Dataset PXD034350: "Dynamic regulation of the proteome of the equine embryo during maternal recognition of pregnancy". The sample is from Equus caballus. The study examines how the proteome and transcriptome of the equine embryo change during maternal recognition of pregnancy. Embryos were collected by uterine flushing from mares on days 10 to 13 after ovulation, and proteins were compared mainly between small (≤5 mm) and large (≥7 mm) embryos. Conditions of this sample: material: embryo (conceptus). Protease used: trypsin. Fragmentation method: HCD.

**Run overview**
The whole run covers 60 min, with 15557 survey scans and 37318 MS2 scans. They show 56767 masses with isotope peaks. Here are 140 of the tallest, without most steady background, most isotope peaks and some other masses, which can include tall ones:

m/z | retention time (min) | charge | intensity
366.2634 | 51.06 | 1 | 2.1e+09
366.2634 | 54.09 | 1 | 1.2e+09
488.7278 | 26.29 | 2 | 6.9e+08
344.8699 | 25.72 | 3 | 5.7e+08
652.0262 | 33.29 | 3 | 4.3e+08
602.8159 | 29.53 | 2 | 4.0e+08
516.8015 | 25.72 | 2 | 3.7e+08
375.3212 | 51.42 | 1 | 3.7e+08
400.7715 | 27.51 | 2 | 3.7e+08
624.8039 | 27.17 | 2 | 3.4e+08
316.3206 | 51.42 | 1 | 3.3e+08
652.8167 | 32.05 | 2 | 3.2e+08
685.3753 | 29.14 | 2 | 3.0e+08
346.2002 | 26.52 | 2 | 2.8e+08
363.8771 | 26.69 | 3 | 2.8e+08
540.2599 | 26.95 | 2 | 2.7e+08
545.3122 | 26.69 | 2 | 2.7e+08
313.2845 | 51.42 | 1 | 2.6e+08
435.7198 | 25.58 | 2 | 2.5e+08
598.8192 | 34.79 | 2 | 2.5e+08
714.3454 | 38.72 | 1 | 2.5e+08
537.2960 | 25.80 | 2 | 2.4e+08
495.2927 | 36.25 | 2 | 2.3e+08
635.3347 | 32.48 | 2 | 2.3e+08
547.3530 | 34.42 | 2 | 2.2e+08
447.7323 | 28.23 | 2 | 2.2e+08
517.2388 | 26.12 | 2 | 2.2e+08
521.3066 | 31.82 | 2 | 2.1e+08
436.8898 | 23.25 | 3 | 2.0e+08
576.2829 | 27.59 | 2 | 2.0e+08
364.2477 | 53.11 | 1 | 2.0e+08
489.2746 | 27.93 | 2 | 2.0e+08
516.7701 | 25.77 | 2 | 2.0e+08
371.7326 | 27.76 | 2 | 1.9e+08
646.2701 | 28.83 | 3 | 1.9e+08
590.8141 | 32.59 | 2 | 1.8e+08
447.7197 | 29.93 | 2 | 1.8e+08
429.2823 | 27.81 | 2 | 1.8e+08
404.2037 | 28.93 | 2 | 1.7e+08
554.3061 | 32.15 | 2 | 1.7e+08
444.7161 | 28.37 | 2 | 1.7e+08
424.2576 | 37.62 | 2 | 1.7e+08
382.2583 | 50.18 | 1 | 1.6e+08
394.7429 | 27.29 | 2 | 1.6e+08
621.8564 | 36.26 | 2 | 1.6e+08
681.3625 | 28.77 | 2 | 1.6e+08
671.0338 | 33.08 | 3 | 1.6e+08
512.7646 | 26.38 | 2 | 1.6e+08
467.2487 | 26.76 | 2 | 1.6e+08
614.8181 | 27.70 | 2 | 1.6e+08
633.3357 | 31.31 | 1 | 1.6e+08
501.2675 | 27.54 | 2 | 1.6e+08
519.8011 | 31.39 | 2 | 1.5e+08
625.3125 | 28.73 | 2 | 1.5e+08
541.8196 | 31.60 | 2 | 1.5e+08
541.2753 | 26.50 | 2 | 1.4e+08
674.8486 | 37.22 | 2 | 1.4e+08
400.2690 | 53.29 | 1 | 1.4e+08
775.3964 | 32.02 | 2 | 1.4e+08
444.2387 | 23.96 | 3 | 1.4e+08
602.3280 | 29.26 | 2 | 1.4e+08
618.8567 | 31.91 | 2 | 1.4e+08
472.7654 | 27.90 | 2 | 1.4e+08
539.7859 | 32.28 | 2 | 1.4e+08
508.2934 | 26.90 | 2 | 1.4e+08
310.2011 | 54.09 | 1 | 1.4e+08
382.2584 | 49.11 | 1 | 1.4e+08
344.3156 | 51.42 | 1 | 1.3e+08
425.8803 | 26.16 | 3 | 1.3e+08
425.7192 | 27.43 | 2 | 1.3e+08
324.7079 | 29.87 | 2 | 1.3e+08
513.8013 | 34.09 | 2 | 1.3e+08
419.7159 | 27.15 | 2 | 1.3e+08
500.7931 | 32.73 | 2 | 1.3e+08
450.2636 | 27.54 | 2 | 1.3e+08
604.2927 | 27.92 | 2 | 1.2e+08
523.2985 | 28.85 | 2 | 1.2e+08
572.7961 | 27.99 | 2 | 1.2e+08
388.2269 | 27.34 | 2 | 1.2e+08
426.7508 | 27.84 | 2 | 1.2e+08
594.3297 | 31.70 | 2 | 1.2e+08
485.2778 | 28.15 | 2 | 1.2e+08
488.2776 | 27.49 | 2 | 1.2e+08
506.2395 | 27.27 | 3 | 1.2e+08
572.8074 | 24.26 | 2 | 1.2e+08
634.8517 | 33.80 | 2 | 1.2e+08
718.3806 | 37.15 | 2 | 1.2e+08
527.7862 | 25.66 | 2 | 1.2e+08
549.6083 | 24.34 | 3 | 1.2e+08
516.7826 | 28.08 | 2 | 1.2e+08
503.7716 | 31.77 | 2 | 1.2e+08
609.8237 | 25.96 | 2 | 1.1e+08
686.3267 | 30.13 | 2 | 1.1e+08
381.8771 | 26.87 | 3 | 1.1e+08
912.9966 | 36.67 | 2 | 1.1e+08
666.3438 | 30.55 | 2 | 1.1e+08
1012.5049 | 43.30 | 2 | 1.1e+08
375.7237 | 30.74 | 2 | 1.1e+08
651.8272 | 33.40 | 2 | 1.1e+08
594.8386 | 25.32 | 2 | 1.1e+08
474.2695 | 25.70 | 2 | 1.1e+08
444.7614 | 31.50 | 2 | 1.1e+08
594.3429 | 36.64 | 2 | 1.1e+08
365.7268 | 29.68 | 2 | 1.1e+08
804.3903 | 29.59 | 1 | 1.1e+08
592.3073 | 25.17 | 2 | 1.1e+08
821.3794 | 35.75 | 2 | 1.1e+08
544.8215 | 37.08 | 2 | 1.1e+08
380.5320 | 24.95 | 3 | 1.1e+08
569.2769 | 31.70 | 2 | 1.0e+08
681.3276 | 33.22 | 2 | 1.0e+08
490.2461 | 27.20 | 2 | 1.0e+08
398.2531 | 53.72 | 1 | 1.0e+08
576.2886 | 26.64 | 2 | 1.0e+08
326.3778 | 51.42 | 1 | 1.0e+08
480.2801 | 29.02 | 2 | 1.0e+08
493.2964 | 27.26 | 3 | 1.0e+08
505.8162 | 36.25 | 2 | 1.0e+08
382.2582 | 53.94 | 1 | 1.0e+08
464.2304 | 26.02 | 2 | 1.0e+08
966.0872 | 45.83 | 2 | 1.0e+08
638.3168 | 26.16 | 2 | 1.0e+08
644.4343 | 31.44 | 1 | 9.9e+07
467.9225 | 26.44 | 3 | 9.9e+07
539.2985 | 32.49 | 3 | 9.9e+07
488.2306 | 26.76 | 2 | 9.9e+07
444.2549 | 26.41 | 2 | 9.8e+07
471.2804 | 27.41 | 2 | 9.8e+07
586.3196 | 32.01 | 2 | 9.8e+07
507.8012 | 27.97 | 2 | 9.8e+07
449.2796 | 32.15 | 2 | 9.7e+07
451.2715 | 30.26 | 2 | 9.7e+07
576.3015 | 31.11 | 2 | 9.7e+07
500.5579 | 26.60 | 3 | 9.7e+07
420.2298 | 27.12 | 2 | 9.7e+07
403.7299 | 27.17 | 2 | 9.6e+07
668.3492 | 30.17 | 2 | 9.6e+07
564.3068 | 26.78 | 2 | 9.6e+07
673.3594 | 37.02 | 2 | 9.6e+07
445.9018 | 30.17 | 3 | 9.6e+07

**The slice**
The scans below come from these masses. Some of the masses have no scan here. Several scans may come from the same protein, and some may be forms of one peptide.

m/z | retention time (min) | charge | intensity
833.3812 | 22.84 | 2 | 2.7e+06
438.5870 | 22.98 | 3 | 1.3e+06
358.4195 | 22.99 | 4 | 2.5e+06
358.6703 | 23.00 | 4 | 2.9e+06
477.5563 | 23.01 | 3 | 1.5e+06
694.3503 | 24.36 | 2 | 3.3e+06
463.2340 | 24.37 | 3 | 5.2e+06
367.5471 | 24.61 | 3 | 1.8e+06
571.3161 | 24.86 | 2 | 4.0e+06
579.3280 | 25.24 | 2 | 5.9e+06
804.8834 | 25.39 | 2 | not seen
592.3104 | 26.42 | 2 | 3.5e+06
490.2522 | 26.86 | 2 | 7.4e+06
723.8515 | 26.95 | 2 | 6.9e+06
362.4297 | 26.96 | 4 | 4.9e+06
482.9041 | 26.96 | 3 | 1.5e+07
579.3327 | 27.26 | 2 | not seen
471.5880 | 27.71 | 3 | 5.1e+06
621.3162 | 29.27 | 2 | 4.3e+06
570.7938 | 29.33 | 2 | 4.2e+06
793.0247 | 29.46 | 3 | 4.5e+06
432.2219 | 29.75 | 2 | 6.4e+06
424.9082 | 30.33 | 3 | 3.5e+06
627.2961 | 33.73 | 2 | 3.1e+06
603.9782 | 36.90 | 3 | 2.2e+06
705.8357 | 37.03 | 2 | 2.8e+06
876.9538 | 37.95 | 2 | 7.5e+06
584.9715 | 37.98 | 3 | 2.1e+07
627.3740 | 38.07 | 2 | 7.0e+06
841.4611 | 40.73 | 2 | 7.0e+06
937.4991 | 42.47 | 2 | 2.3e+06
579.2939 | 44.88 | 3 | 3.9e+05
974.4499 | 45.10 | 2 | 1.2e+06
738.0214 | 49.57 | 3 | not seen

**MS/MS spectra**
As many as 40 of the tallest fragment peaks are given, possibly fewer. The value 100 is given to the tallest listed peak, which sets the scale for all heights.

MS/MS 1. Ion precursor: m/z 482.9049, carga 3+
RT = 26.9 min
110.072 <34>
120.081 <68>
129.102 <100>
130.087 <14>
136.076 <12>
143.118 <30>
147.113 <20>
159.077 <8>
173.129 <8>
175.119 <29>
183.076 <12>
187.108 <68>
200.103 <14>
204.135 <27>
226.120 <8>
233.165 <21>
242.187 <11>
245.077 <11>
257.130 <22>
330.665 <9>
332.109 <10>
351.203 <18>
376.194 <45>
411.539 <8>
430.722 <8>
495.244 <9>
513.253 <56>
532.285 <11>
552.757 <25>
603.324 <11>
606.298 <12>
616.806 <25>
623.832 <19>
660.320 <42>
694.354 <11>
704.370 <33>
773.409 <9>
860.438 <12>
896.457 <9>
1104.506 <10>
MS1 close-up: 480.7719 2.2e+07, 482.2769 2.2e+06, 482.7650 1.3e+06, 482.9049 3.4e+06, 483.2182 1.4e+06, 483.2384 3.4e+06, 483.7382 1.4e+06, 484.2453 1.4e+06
Peptide call: DVKDESLFHSNR (0.99)
Protein: Epithelial cell adhesion molecule (EPCAM, F6R6Z6)
Fragment annotation: F immonium = 120.081 | a2 = 187.108 | y4 = 513.253 | y3 = 376.194 | y5 = 660.320 | H immonium = 110.072 | y1 = 175.119 | y9^2 = 552.757 | y10^2 = 616.806 | y4^2 = 257.130 | y7 = 860.438 | int DE = 245.077 | y9 = 1104.506 | int DES = 332.109 | y5^2 = 330.665 | y6 = 773.409 | y8^2 = 495.244 | y10^3 = 411.539 | y7^2 = 430.722

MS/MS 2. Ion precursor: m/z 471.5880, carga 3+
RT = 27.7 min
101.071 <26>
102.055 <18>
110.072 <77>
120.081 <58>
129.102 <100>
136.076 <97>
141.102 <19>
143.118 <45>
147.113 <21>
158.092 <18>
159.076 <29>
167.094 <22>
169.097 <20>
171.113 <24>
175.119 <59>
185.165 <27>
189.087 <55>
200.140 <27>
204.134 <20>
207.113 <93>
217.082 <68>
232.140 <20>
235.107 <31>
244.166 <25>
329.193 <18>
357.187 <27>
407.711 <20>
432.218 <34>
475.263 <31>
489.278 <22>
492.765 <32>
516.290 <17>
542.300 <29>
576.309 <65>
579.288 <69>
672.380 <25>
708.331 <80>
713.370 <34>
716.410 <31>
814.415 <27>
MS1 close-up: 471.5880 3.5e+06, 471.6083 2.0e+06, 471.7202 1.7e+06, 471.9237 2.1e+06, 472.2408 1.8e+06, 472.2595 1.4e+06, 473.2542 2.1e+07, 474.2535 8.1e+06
Peptide call: SEIVGLTHSGAVSR (0.99)
Protein: Plakophilin-2 (PKP2, A0A3Q2GT10)
Fragment annotation: H immonium = 110.072 | b2 = 217.082 | y6 = 576.309 | y1 = 175.119 | a2 = 189.087 | y7 = 713.370 | y10^2 = 492.765 | y11^2 = 542.300 | y7^2 = 357.187 | y8 = 814.415 | y5 = 489.278 | y8^2 = 407.711 | E immonium = 102.055 | y1-NH3 = 158.092

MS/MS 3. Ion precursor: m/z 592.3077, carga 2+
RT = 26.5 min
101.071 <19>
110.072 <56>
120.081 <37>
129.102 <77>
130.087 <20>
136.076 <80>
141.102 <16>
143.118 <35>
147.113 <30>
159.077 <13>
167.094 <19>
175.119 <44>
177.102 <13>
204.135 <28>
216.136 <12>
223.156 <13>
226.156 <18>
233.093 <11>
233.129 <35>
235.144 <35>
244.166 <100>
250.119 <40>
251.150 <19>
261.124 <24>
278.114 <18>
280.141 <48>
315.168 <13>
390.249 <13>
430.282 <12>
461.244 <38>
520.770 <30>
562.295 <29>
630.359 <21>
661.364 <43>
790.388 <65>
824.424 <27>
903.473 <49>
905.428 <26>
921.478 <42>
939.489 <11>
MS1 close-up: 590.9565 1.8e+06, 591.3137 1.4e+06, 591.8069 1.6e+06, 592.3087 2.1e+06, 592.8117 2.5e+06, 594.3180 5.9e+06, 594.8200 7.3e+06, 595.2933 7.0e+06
Peptide call: YVPYVGDSKR (0.95)
Protein: Inositol-3-phosphate synthase 1 (ISYNA1, H9H004)
Fragment annotation: Y immonium = 136.076 | y8-H2O = 903.473 | y1 = 175.119 | y6 = 661.364 | y8 = 921.478 | y8^2 = 461.244 | a2 = 235.144 | y5 = 562.295 | y7 = 824.424 | y3 = 390.249

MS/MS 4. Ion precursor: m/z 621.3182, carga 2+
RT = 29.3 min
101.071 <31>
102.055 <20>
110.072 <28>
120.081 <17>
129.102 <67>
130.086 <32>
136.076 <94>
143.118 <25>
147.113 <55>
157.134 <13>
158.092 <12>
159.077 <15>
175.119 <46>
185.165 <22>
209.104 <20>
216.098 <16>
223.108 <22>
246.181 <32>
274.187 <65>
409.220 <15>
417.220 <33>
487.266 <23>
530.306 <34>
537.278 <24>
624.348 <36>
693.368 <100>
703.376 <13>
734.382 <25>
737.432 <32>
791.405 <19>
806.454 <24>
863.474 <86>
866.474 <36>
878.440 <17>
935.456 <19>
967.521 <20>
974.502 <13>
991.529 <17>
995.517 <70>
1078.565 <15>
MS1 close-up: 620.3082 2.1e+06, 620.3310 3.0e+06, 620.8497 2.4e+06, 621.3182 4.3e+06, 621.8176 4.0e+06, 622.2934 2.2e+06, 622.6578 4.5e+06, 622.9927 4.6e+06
Peptide call: YSQGIYIQNR (0.99)
Protein: Plakophilin-2 (PKP2, A0A3Q2GT10)
Fragment annotation: y5 = 693.368 | Y immonium = 136.076 | y7 = 863.474 | y1 = 175.119 | y4 = 530.306 | y3 = 417.220 | Q immonium = 101.071 | y6 = 806.454 | a2 = 223.108 | b8-H2O = 935.456 | y8 = 991.529 | y9 = 1078.565 | y8-NH3 = 974.502 | y1-NH3 = 158.092
Probably mixed in: HASLQTTSTGSGPFTDVR, charge 3, m/z 621.31; its peaks: b2 = 209.104 | y2 = 274.187 | b4 = 409.220 | b5 = 537.278 | y6 = 734.382 | y7 = 791.405 | y8 = 878.440

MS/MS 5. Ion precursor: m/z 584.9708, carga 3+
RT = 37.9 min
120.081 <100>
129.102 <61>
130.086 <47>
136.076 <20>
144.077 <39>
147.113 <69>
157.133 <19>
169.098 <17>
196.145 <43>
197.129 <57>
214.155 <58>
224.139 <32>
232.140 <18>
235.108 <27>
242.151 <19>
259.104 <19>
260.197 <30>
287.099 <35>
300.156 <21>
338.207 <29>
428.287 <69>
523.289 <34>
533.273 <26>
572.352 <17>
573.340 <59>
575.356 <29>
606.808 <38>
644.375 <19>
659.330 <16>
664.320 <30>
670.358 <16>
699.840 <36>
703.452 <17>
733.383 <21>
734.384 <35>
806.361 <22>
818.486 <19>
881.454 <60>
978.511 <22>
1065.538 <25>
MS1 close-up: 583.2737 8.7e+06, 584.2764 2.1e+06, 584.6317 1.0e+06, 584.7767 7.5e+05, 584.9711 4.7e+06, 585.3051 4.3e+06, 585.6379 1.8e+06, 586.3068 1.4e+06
Peptide call: QLLADFSC(cam)DKFPAIK (0.99)
Protein: protein-glutamine gamma-glutamyltransferase (TGM3, F6YMM5)
Fragment annotation: F immonium = 120.081 | y1 = 147.113 | y4 = 428.287 | y1-H2O = 129.102 | a2 = 214.155 | y1-NH3 = 130.086 | y10^2 = 606.808 | y12^2 = 699.840 | b5-H2O = 523.289 | b2-H2O = 224.139 | y2 = 260.197 | y11^2 = 664.320 | y5 = 575.356 | b3-NH3 = 338.207 | int FS = 235.108 | y9^2 = 533.273 | y9 = 1065.538 | y8 = 978.511 | int LAD = 300.156 | b2 = 242.151 | y7 = 818.486 | int PA = 169.098 | y6 = 703.452 | b6-H2O = 670.358

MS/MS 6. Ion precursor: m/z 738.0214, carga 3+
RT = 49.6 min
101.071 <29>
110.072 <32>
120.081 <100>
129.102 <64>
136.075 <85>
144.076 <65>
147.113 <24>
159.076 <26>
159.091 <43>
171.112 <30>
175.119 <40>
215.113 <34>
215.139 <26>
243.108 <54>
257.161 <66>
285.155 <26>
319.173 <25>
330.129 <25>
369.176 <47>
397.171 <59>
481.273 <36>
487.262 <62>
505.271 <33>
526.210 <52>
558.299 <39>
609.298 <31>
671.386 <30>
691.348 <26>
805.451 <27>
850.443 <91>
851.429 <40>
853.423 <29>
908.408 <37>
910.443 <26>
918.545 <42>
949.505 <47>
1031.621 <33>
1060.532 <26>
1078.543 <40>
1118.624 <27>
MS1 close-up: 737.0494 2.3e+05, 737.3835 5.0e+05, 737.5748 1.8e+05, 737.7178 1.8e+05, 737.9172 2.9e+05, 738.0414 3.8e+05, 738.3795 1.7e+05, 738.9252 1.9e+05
Peptide call: unassigned

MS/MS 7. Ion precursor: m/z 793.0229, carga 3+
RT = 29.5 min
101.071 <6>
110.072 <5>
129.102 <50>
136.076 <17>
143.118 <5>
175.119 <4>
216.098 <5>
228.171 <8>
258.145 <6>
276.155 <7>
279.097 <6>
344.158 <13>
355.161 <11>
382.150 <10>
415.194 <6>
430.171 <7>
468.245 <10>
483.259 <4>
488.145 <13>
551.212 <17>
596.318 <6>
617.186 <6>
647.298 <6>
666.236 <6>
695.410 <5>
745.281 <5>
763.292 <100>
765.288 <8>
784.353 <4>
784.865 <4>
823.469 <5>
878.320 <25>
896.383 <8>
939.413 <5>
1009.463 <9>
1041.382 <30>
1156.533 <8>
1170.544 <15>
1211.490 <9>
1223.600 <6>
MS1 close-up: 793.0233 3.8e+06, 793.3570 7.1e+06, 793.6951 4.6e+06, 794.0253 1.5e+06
Peptide call: VKPEGAIQNNDGLYDPDC(cam)DEK (0.99)
Protein: Epithelial cell adhesion molecule (EPCAM, F6R6Z6)
Fragment annotation: y6 = 763.292 | y1-H2O = 129.102 | y8 = 1041.382 | y7 = 878.320 | y4 = 551.212 | Y immonium = 136.076 | int DPDC(cam) = 488.145 | int PEGA = 355.161 | int PEGAI = 468.245 | y6^2 = 382.150 | y10 = 1211.490 | b2 = 228.171 | y2 = 276.155 | b12 = 1223.600 | y5 = 666.236 | int PDC(cam)DE = 617.186 | Q immonium = 101.071 | y2-H2O = 258.145 | int YD = 279.097 | b7 = 695.410 | y6-H2O = 745.281 | b8 = 823.469

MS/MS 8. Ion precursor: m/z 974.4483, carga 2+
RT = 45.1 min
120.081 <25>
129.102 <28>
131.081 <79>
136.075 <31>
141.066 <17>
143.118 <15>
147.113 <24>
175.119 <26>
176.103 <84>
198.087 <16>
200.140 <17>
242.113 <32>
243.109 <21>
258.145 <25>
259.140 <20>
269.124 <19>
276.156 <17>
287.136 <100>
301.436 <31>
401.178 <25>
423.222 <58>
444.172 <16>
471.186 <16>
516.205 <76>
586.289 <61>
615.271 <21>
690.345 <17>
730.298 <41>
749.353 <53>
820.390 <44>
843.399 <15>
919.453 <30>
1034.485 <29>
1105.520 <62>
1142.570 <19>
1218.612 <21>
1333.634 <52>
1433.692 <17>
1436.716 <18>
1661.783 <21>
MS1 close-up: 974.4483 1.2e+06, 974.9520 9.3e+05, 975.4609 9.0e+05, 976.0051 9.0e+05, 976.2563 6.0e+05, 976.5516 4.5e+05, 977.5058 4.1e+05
Peptide call: (cam)-TQNDVDIADVAYYFEK (0.75)
Protein: Epithelial cell adhesion molecule (EPCAM, F6R6Z6), if the peptide is right
Fragment annotation: b2 = 287.136 | a1 = 131.081 | b4 = 516.205 | y9 = 1105.520 | y4 = 586.289 | y3 = 423.222 | y5 = 749.353 | y11 = 1333.634 | y6 = 820.390 | b6 = 730.298 | Y immonium = 136.075 | y7 = 919.453 | y8 = 1034.485 | y1-H2O = 129.102 | y2-H2O = 258.145 | b3 = 401.178 | F immonium = 120.081 | y1 = 147.113 | y14 = 1661.783 | b5 = 615.271 | y10 = 1218.612 | int QN = 243.109 | a2 = 259.140 | b2-H2O = 269.124 | y2 = 276.156 | int NDVD = 444.172

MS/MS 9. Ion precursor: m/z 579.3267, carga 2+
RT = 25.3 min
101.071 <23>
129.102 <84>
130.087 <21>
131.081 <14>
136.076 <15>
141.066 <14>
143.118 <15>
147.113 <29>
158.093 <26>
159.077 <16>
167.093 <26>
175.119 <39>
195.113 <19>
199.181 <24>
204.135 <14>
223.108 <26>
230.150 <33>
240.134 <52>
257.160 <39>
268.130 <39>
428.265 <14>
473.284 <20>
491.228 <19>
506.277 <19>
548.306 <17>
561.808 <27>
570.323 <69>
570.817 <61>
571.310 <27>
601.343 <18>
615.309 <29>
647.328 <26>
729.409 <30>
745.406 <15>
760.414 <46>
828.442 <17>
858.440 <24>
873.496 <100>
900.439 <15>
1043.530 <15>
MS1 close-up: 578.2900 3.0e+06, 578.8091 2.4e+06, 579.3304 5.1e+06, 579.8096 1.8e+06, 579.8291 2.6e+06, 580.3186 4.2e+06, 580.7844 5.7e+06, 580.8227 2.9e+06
Peptide call: (cam)-QVLIRPC(cam)SK (0.55)
Protein: 40S ribosomal protein S15a (RPS15A, F7BLU1), if the peptide is right
Fragment annotation: y7 = 873.496 | y1-H2O = 129.102 | parent-H2O^2 = 570.323 | parent-NH3^2 = 570.817 | y6 = 760.414 | a2 = 257.160 | b2-NH3 = 268.130 | y1 = 147.113 | a1 = 158.093 | y5 = 647.328 | Q immonium = 101.071 | y1-NH3 = 130.087 | y4 = 491.228 | b8^2 = 506.277

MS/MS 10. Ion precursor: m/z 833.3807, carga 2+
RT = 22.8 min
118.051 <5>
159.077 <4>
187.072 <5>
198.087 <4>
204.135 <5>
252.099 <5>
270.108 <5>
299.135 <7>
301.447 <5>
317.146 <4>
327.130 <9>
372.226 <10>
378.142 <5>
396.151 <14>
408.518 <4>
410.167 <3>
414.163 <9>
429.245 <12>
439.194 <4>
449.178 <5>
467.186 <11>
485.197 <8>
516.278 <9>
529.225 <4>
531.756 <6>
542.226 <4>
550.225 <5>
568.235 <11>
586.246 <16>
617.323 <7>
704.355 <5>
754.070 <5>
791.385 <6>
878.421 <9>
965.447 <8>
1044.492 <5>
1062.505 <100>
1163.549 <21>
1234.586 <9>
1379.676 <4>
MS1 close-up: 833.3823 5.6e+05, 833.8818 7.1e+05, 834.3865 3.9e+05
Peptide call: EGTGSATPSSSSTSGPAGK (0.99)
Protein: Eukaryotic translation initiation factor 3 subunit H (EIF3H, A0A9L0TIV4)
Fragment annotation: y12 = 1062.505 | y13 = 1163.549 | b7-H2O = 586.246 | y5 = 429.245 | y4 = 372.226 | b4-H2O = 327.130 | y6 = 516.278 | y14 = 1234.586 | y10 = 878.421 | b5-H2O = 414.163 | b6-H2O = 485.197 | y11 = 965.447 | y7 = 617.323 | y12^2 = 531.756 | y9 = 791.385 | y8 = 704.355 | y2 = 204.135 | b3-H2O = 270.108 | y12-H2O = 1044.492 | b2 = 187.072 | a2 = 159.077 | int TGSA = 317.146

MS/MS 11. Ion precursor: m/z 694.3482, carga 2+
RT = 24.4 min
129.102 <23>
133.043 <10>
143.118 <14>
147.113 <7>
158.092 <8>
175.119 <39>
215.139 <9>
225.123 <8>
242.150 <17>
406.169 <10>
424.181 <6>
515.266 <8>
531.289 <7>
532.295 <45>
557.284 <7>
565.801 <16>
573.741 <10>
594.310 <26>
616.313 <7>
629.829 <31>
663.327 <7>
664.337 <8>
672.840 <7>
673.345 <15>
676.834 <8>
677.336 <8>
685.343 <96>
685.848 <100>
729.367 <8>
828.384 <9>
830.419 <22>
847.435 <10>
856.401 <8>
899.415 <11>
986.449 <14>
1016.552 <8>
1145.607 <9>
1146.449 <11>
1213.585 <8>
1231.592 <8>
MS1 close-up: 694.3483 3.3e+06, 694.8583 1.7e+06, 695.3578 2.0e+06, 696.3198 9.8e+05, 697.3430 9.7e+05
Peptide call: EAGPSVTVDSGGRR (0.90)
Protein: Plakophilin-2 (PKP2, A0A3Q2GT10)
Fragment annotation: parent-H2O^2 iso1 = 685.848 | parent-H2O^2 = 685.343 | y5 = 532.295 | y1 = 175.119 | y13^2 = 629.829 | y12^2 = 594.310 | y8-NH3 = 830.419 | y11^2 = 565.801 | y8 = 847.435 | b13 = 1213.585 | y1-NH3 = 158.092 | y7-NH3 = 729.367 | y5-NH3 = 515.266 | b9 = 856.401 | y11-NH3^2 = 557.284 | b5-H2O = 424.181

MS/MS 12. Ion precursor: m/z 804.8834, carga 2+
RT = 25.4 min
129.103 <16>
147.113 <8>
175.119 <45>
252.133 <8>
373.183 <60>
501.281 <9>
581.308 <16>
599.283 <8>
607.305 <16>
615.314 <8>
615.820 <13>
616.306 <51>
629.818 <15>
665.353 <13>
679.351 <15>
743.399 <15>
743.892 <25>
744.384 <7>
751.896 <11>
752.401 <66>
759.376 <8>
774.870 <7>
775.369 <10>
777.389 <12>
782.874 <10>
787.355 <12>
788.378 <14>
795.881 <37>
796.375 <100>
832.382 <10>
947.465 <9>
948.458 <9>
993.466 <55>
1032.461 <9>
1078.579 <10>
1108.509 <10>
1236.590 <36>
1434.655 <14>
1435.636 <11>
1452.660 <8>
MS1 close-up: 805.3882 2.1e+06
Peptide call: RTDKDSEISC(cam)LER (0.99)
Protein: Epithelial cell adhesion molecule (EPCAM, F6R6Z6)
Fragment annotation: parent-NH3^2 = 796.375 | b3 = 373.183 | y8 = 993.466 | b5 = 616.306 | y1 = 175.119 | parent-H2O^2 = 795.881 | y10 = 1236.590 | b12 = 1434.655 | y6 = 777.389 | y12-NH3 = 1435.636 | b7 = 832.382 | b4 = 501.281 | y12 = 1452.660 | b5-NH3 = 599.283 | y6-H2O = 759.376

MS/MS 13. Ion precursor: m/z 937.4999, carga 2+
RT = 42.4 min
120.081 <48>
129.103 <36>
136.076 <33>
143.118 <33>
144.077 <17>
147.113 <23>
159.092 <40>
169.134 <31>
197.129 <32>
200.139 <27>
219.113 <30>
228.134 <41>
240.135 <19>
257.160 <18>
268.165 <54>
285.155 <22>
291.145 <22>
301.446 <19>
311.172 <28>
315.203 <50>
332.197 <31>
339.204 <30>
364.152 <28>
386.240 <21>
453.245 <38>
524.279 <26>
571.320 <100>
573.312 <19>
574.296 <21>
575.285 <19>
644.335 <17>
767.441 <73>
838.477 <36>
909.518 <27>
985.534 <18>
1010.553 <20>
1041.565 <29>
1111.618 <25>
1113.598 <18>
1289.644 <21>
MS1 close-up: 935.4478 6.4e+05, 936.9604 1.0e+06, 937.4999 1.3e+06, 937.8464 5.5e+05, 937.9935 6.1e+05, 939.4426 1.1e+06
Peptide call: PSTSLLPRC(cam)SRQGSLSK (0.30); else AEYLQTWSPLIPNVNK via the M+1 peak (0.15)
The evidence is split between these peptides.
Fragment annotation (first sequence): y1-H2O = 129.103 | y1 = 147.113

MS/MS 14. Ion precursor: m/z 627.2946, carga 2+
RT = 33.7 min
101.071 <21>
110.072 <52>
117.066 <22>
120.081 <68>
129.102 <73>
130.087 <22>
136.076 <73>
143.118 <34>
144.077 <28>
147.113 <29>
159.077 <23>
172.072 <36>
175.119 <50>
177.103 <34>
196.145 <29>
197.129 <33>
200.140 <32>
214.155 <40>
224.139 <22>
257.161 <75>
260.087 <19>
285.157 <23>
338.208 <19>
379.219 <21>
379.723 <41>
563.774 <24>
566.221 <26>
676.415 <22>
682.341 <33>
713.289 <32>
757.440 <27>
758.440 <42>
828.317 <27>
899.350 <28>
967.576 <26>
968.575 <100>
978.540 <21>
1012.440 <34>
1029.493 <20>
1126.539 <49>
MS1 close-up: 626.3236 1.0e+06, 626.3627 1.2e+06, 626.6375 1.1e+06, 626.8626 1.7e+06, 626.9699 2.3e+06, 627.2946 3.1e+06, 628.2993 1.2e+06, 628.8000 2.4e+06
Peptide call: QLLADFSC(cam)D(cam)K (0.75)
Protein: protein-glutamine gamma-glutamyltransferase (TGM3, F6YMM5), if the peptide is right
Fragment annotation: y1-H2O = 129.102 | F immonium = 120.081 | a2 = 214.155 | y8 = 1012.440 | y5 = 713.289 | y1 = 147.113 | y7 = 899.350 | y6 = 828.317 | y4 = 566.221 | b2-H2O = 224.139 | y1-NH3 = 130.087 | a1 = 101.071 | b3-NH3 = 338.208

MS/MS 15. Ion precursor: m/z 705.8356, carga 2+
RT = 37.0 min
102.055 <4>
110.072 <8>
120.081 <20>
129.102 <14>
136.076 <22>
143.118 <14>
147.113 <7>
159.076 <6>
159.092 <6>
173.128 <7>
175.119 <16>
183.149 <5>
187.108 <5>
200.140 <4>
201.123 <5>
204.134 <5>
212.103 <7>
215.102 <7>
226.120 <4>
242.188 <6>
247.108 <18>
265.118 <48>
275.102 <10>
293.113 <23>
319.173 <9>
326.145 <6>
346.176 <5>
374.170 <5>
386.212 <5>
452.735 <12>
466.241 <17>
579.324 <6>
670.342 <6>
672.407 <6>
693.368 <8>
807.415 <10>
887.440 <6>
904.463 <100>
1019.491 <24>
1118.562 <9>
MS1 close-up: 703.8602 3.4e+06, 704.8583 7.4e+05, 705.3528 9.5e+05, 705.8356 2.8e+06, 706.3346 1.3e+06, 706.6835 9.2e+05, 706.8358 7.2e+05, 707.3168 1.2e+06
Peptide call: EYVDPNNIFGSR (0.99)
Protein: Alkylglycerone-phosphate synthase (AGPS, A0A9L0TT61)
Fragment annotation: y8 = 904.463 | a2 = 265.118 | y9 = 1019.491 | b2 = 293.113 | Y immonium = 136.076 | F immonium = 120.081 | y4 = 466.241 | y1 = 175.119 | y8^2 = 452.735 | b2-H2O = 275.102 | y7 = 807.415 | y3 = 319.173 | y10 = 1118.562 | y6 = 693.368 | int VD = 215.102 | int PN = 212.103 | y8-NH3 = 887.440 | y5 = 579.324 | int PNN = 326.145 | b3-H2O = 374.170 | int VD-CO = 187.108 | a1 = 102.055

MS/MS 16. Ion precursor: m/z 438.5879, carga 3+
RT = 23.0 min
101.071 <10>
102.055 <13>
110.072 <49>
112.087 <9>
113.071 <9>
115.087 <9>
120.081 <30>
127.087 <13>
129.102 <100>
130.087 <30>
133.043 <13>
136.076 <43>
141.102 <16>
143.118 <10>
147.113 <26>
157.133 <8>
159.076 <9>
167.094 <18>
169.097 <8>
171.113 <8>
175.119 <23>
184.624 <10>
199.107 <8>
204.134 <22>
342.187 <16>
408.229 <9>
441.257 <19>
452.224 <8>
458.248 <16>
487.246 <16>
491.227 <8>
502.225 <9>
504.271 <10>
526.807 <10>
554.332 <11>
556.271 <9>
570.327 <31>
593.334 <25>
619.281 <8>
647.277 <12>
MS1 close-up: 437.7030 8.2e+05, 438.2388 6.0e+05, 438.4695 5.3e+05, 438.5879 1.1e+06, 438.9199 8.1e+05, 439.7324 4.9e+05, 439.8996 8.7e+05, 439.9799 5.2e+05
Peptide call: (cam)-RQVLIRPC(cam)SK (0.70)
Protein: 40S ribosomal protein S15a (RPS15A, F7BLU1), if the peptide is right
Fragment annotation: y1-H2O = 129.102 | y1-NH3 = 130.087 | y1 = 147.113 | b3 = 441.257 | b2 = 342.187 | C(cam) immonium = 133.043 | b4 = 554.332 | Q immonium = 101.071 | R-NH3 immonium = 112.087 | y4 = 491.227

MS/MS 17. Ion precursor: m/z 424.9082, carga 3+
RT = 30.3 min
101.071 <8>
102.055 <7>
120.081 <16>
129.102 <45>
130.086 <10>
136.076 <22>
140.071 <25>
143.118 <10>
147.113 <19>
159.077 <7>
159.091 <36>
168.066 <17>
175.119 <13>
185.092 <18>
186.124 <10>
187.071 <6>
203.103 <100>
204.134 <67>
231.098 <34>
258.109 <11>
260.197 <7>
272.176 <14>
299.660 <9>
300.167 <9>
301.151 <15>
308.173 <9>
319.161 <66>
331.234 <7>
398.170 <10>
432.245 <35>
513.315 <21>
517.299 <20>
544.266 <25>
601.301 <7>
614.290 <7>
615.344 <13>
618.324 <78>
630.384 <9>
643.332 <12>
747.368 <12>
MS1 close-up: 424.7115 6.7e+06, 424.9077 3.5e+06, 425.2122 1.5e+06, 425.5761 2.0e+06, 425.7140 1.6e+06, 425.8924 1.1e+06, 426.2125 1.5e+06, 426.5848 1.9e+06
Peptide call: (carb)-VRMNVLADALK (0.25)
Protein: 40S ribosomal protein S15a (RPS15A, F7BLU1), if the peptide is right
Fragment annotation: y1-H2O = 129.102 | b4 = 544.266 | y5 = 517.299 | y1 = 147.113 | a5 = 615.344 | b5 = 643.332 | y1-NH3 = 130.086 | y6 = 630.384 | y3 = 331.234 | y2 = 260.197

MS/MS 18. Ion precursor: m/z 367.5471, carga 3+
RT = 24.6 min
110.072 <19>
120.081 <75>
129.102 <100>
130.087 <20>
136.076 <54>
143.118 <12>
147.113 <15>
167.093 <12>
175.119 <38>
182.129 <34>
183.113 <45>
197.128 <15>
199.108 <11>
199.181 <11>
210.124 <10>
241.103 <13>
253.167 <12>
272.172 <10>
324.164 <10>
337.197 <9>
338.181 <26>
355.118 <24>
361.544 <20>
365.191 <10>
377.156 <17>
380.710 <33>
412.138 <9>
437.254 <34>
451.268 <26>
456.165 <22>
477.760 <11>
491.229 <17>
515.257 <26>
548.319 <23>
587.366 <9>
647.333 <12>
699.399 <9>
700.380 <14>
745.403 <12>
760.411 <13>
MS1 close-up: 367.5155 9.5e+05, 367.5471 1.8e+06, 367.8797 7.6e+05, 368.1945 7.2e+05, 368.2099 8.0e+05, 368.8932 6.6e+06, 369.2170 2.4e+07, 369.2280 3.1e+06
Peptide call: QVLIRPC(cam)SK (0.99)
Protein: 40S ribosomal protein S15a (RPS15A, F7BLU1)
Fragment annotation: y1-H2O = 129.102 | y7^2 = 437.254 | y6^2 = 380.710 | y1-NH3 = 130.087 | parent-H2O^3 = 361.544 | y3-NH3 = 377.156 | y4 = 491.229 | y1 = 147.113 | y6 = 760.411 | y5 = 647.333 | b8^2 = 477.760 | b2-H2O = 210.124 | y5^2 = 324.164

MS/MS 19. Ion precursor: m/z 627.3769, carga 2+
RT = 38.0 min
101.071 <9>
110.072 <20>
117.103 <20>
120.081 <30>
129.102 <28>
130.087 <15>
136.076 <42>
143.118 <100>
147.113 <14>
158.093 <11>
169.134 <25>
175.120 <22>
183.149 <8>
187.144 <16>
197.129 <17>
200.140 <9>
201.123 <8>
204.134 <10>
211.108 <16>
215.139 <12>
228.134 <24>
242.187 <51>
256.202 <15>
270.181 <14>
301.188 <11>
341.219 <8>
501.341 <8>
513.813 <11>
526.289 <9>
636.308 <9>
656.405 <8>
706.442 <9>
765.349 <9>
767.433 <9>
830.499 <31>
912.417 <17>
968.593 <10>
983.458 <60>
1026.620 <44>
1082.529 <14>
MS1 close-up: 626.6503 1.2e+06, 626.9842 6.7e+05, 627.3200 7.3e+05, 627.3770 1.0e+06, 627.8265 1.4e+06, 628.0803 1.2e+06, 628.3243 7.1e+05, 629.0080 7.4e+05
Peptide call: VQPVSEILQLK (0.90)
Protein: Ectonucleotide pyrophosphatase/phosphodiesterase family member 3 (ENPP3, F7CLE3)
Fragment annotation: y2-H2O = 242.187 | y9 = 1026.620 | y7 = 830.499 | y1-H2O = 129.102 | b2 = 228.134 | b2-NH3 = 211.108 | y1-NH3 = 130.087 | y1 = 147.113 | y9^2 = 513.813 | Q immonium = 101.071 | int PVSEI = 526.289 | a2 = 200.140 | y4 = 501.341

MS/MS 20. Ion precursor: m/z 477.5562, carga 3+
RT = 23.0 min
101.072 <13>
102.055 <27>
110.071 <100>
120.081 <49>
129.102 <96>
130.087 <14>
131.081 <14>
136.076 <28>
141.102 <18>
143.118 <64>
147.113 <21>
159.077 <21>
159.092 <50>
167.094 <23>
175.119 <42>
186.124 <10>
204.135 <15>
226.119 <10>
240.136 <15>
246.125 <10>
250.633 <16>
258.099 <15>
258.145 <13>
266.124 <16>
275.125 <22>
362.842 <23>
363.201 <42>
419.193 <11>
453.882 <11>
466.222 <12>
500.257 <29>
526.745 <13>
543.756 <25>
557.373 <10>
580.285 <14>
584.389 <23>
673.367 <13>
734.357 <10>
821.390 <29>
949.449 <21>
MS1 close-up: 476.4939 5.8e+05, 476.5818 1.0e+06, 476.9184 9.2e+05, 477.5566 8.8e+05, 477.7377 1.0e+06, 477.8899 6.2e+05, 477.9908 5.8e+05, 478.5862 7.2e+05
Peptide call: ASWHQSSFHSTR (0.99)
Protein: Plakophilin-2 (PKP2, A0A3Q2GT10)
Fragment annotation: H immonium = 110.071 | W immonium = 159.092 | F immonium = 120.081 | y1 = 175.119 | y3 = 363.201 | y7 = 821.390 | y4 = 500.257 | y9^2 = 543.756 | y9^3 = 362.842 | b2 = 159.077 | y8 = 949.449 | y4^2 = 250.633 | int HQ = 266.124 | a2 = 131.081 | Q immonium = 101.072 | y8-H2O^2 = 466.222 | y11^3 = 453.882 | y6 = 734.357

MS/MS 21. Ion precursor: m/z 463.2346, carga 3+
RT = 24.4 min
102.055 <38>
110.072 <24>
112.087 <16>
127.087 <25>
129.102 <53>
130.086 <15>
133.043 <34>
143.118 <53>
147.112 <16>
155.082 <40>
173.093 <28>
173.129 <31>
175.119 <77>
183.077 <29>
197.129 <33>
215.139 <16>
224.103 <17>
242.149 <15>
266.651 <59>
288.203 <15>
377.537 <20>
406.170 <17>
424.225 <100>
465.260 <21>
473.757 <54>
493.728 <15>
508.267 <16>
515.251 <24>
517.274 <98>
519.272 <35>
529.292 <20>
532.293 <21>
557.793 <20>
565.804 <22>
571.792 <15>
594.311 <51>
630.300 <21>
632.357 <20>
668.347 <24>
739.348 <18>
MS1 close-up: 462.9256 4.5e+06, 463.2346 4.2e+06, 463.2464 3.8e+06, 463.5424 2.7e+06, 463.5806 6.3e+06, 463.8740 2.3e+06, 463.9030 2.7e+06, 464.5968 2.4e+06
The same neutral mass as scan 11, at another charge and at about the same time. Recurring here: scan 11's y1, y5, y11^2 and y12^2.
Peptide call: EAGPSVTVDSGGRR (0.99)
Protein: Plakophilin-2 (PKP2, A0A3Q2GT10)
Fragment annotation: y8^2 = 424.225 | y10^2 = 517.274 | y1 = 175.119 | y5^2 = 266.651 | y9^2 = 473.757 | y12^2 = 594.311 | int GP = 155.082 | a1 = 102.055 | b2-H2O = 183.077 | a2 = 173.093 | int GP-CO = 127.087 | y11^2 = 565.804 | y5 = 532.293 | y6-NH3 = 630.300 | y11^3 = 377.537 | y10-H2O^2 = 508.267 | R-NH3 immonium = 112.087

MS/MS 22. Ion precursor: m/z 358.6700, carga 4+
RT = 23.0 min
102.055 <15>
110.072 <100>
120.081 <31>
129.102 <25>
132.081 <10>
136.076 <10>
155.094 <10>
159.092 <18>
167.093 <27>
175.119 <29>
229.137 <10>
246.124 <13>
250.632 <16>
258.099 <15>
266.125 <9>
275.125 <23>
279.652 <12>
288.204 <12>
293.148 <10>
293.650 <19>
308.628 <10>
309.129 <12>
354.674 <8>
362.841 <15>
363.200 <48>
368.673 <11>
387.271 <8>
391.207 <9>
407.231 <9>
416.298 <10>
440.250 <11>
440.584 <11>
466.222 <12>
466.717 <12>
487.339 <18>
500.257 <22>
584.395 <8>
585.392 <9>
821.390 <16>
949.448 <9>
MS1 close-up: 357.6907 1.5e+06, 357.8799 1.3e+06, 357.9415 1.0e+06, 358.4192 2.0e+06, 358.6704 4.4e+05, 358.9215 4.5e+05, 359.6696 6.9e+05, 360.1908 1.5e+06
Peptide call: ASWHQSSFHSTR via the M+1 peak (0.99)
Protein: Plakophilin-2 (PKP2, A0A3Q2GT10)
Fragment annotation: H immonium = 110.072 | y3 = 363.200 | F immonium = 120.081 | y1 = 175.119 | y4 = 500.257 | W immonium = 159.092 | y4^2 = 250.632 | y7 = 821.390 | y9^3 = 362.841 | y8-NH3^2 = 466.717 | y8-H2O^2 = 466.222 | y8 = 949.448 | int HQ = 266.125

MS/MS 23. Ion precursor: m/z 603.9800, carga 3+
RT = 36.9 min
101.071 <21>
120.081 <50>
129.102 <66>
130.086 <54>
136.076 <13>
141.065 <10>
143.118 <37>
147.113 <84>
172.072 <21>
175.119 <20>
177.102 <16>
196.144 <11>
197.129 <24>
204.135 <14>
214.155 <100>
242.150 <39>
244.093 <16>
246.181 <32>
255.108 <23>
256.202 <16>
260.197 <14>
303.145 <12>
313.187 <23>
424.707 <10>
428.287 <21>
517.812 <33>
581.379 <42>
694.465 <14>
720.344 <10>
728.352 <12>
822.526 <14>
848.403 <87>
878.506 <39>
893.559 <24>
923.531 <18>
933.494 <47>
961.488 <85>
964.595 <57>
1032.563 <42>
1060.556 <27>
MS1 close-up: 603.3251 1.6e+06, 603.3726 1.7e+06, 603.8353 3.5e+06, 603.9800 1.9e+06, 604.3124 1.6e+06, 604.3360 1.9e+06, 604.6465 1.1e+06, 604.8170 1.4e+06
Peptide call: QLLAD(cam)FSC(cam)DKFPAIK (0.15); else QLLADFSC(cam)D(cam)KFPAIK (0.15); else QLLADFSC(cam)DK(cam)FPAIK (0.05)
Too few site-determining ions to place the modification firmly.
Protein: protein-glutamine gamma-glutamyltransferase (TGM3, F6YMM5), if the peptide is right
Fragment annotation (first sequence): a2 = 214.155 | y8-NH3 = 961.488 | y1 = 147.113 | y1-H2O = 129.102 | y1-NH3 = 130.086 | F immonium = 120.081 | b2 = 242.150 | y4 = 428.287 | a1 = 101.071 | y2 = 260.197 | y12^2 = 728.352

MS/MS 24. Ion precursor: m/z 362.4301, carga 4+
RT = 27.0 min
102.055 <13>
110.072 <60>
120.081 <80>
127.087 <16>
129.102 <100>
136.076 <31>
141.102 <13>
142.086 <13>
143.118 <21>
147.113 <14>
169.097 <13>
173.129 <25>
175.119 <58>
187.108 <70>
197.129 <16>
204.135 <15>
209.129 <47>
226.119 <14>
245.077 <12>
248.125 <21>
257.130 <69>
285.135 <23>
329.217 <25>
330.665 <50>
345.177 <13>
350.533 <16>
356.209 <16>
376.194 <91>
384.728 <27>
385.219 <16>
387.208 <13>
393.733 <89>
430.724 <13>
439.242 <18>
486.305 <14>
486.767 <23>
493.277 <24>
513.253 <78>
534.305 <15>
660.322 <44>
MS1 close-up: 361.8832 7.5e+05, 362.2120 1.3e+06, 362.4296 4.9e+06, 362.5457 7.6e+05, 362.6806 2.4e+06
The same neutral mass as scan 1, at another charge and at about the same time. Shared peaks include scan 1's y1, y3, y4, y4^2, y5, y5^2 and y7^2.
Peptide call: DVKDESLFHSNR (0.99)
Protein: Epithelial cell adhesion molecule (EPCAM, F6R6Z6)
Fragment annotation: y3 = 376.194 | F immonium = 120.081 | y4 = 513.253 | a2 = 187.108 | y4^2 = 257.130 | H immonium = 110.072 | y1 = 175.119 | y5^2 = 330.665 | y5 = 660.322 | b5-H2O^2 = 285.135 | y4-H2O^2 = 248.125 | y6^2 = 387.208 | y7^2 = 430.724 | E immonium = 102.055 | int DE = 245.077

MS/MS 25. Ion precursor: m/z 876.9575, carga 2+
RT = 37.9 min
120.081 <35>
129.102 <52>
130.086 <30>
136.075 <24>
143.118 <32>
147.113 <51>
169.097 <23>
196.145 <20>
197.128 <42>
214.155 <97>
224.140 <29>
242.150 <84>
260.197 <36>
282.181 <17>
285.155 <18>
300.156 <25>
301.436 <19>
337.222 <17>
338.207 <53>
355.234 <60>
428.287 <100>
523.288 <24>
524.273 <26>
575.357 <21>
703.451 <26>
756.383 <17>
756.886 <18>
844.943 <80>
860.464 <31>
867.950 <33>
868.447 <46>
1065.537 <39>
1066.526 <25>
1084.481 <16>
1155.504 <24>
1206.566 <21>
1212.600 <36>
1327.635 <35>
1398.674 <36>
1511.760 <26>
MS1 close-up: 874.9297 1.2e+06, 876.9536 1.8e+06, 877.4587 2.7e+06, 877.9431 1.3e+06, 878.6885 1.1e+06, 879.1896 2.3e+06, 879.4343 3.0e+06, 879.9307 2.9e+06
The same neutral mass as scan 5, in a different charge state and at about the same time. Recurring here: scan 5's b2, y1, y2, y4, y5, y6 and y9.
Peptide call: QLLADFSC(cam)DKFPAIK (0.99)
Protein: protein-glutamine gamma-glutamyltransferase (TGM3, F6YMM5)
Fragment annotation: y4 = 428.287 | a2 = 214.155 | b2 = 242.150 | b3 = 355.234 | b3-NH3 = 338.207 | y1-H2O = 129.102 | y1 = 147.113 | parent-NH3^2 = 868.447 | y9 = 1065.537 | y2 = 260.197 | y12 = 1398.674 | y10 = 1212.600 | F immonium = 120.081 | y11 = 1327.635 | parent-H2O^2 = 867.950 | y1-NH3 = 130.086 | b2-H2O = 224.140 | b5-NH3 = 524.273 | y13 = 1511.760 | y6 = 703.451 | int LAD = 300.156 | b5-H2O = 523.288 | int PA = 169.097 | y5 = 575.357 | y13^2 iso1 = 756.886 | b3-H2O = 337.222 | int PAI = 282.181 | y13^2 = 756.383

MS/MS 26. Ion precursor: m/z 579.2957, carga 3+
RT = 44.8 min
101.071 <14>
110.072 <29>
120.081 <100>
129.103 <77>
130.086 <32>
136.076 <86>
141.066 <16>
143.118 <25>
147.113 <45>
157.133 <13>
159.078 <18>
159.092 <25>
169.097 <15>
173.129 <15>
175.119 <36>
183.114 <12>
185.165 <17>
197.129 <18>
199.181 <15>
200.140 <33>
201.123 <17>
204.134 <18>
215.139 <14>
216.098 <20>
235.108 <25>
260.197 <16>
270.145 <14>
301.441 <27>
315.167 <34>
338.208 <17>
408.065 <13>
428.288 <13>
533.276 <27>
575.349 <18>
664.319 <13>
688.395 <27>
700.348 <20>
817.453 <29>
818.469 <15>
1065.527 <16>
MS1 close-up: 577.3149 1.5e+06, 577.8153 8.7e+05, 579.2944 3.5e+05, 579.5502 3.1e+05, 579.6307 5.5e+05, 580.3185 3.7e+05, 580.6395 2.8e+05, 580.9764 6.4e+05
Relative to scan 5, the neutral mass is about 17.03 Da lighter. Shared peaks include scan 5's y1, y2, y4, y5, y7, y9, y9^2 and y11^2.
Peptide call: (pyro)-QLLADFSC(cam)DKFPAIK (0.99)
Protein: protein-glutamine gamma-glutamyltransferase (TGM3, F6YMM5)
Fragment annotation: F immonium = 120.081 | y1-H2O = 129.103 | y1 = 147.113 | y1-NH3 = 130.086 | y9^2 = 533.276 | a2 = 197.129 | y5 = 575.349 | b3 = 338.208 | y2 = 260.197 | y9 = 1065.527 | y7 = 818.469 | Q immonium = 101.071 | y4 = 428.288 | y11^2 = 664.319

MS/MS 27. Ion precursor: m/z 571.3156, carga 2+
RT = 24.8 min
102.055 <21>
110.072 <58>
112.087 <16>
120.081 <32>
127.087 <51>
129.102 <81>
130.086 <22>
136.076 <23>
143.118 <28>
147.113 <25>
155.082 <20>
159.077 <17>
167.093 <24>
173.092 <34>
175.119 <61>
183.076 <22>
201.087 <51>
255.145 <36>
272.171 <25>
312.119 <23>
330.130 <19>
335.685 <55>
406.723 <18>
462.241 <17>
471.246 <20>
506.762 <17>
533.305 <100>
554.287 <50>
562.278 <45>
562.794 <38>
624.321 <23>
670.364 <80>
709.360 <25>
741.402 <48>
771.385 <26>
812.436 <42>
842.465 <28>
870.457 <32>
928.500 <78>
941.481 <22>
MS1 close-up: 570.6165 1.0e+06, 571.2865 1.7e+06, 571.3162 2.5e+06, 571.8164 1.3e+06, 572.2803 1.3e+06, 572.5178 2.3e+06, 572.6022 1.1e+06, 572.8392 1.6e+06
Peptide call: (cam)-RPANQFVPR (0.80)
Protein: Casein kinase II subunit beta (CSNK2B, F6UJ03), if the peptide is right
Fragment annotation: y8 = 928.500 | y1 = 175.119 | y2-NH3 = 255.145 | b7 = 870.457 | F immonium = 120.081 | a7 = 842.465 | b6 = 771.385 | y2 = 272.171 | b5 = 624.321 | R-NH3 immonium = 112.087

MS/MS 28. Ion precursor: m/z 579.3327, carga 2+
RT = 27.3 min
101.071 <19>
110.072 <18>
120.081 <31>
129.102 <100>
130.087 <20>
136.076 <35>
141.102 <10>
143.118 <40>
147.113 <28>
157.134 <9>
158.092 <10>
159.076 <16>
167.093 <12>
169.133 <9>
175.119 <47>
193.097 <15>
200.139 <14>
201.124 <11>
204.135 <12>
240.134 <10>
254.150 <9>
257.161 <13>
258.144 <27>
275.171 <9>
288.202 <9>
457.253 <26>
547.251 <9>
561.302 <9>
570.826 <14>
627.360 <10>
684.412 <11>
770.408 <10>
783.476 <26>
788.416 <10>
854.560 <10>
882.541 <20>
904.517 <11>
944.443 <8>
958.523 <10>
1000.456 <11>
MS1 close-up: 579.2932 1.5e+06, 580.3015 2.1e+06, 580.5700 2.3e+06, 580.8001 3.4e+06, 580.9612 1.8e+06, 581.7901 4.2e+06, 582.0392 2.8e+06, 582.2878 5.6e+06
Peptide call: KAAVNLLGDEK (0.90)
Protein: Receptor expression-enhancing protein (REEP5, A0A9L0RD83)
Fragment annotation: y1-H2O = 129.102 | y1 = 147.113 | y2-H2O = 258.144 | y1-NH3 = 130.087 | parent-NH3^2 = 570.826 | b2 = 200.139 | y7-H2O = 770.408 | y7 = 788.416 | y9 = 958.523 | b3-NH3 = 254.150

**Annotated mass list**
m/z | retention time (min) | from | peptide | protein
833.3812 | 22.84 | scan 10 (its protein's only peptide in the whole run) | EGTGSATPSSSSTSGPAGK | EIF3H (rests on one peptide)
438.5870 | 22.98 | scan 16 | (cam)-RQVLIRPC(cam)SK (uncertain) | RPS15A, if the peptide is right
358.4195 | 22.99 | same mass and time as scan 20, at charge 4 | ASWHQSSFHSTR | PKP2
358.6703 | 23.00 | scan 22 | ASWHQSSFHSTR via the M+1 peak | PKP2
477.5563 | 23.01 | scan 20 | ASWHQSSFHSTR | PKP2
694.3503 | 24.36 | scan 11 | EAGPSVTVDSGGRR | PKP2
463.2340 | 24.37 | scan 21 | EAGPSVTVDSGGRR | PKP2
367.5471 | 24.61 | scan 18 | QVLIRPC(cam)SK | RPS15A
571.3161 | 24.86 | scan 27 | (cam)-RPANQFVPR (uncertain) | CSNK2B, if the peptide is right
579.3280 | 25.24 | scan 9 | (cam)-QVLIRPC(cam)SK (uncertain) | RPS15A, if the peptide is right
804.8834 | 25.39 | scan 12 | RTDKDSEISC(cam)LER | EPCAM
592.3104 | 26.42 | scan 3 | YVPYVGDSKR | ISYNA1
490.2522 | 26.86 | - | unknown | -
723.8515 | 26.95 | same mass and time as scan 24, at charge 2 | DVKDESLFHSNR | EPCAM
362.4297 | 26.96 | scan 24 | DVKDESLFHSNR | EPCAM
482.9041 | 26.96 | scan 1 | DVKDESLFHSNR | EPCAM
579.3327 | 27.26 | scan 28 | KAAVNLLGDEK | REEP5
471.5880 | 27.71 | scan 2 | SEIVGLTHSGAVSR | PKP2
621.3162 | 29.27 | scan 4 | YSQGIYIQNR | PKP2
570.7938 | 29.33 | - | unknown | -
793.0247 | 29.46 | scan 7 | VKPEGAIQNNDGLYDPDC(cam)DEK | EPCAM
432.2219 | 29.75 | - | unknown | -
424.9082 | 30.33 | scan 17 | (carb)-VRMNVLADALK (only a guess) | RPS15A, if the peptide is right
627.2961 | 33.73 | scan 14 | QLLADFSC(cam)D(cam)K (uncertain) | TGM3, if the peptide is right
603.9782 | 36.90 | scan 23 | QLLAD(cam)FSC(cam)DKFPAIK (only a guess) | TGM3, if the peptide is right
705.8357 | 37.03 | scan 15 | EYVDPNNIFGSR | AGPS
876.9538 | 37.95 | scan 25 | QLLADFSC(cam)DKFPAIK | TGM3
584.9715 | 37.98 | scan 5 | QLLADFSC(cam)DKFPAIK | TGM3
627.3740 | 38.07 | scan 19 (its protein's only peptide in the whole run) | VQPVSEILQLK | ENPP3 (rests on one peptide)
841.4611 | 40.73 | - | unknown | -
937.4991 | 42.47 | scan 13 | PSTSLLPRC(cam)SRQGSLSK (only a guess) | -
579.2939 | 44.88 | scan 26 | (pyro)-QLLADFSC(cam)DKFPAIK | TGM3
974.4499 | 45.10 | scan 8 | (cam)-TQNDVDIADVAYYFEK (uncertain) | EPCAM, if the peptide is right
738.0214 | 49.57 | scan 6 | unknown | -

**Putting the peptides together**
- Scans 1, 7, 12 and 24: 3 peptides of Epithelial cell adhesion molecule (EPCAM, F6R6Z6). These scans cover residues 79-99, 123-135 and 216-227 of its 311 residues. Scan 8 may belong here too.
- Scans 2, 4, 11, 20, 21 and 22: 4 peptides of Plakophilin-2 (PKP2, A0A3Q2GT10). These scans cover residues 158-171, 248-259, 263-276 and 542-551 of its 797 residues.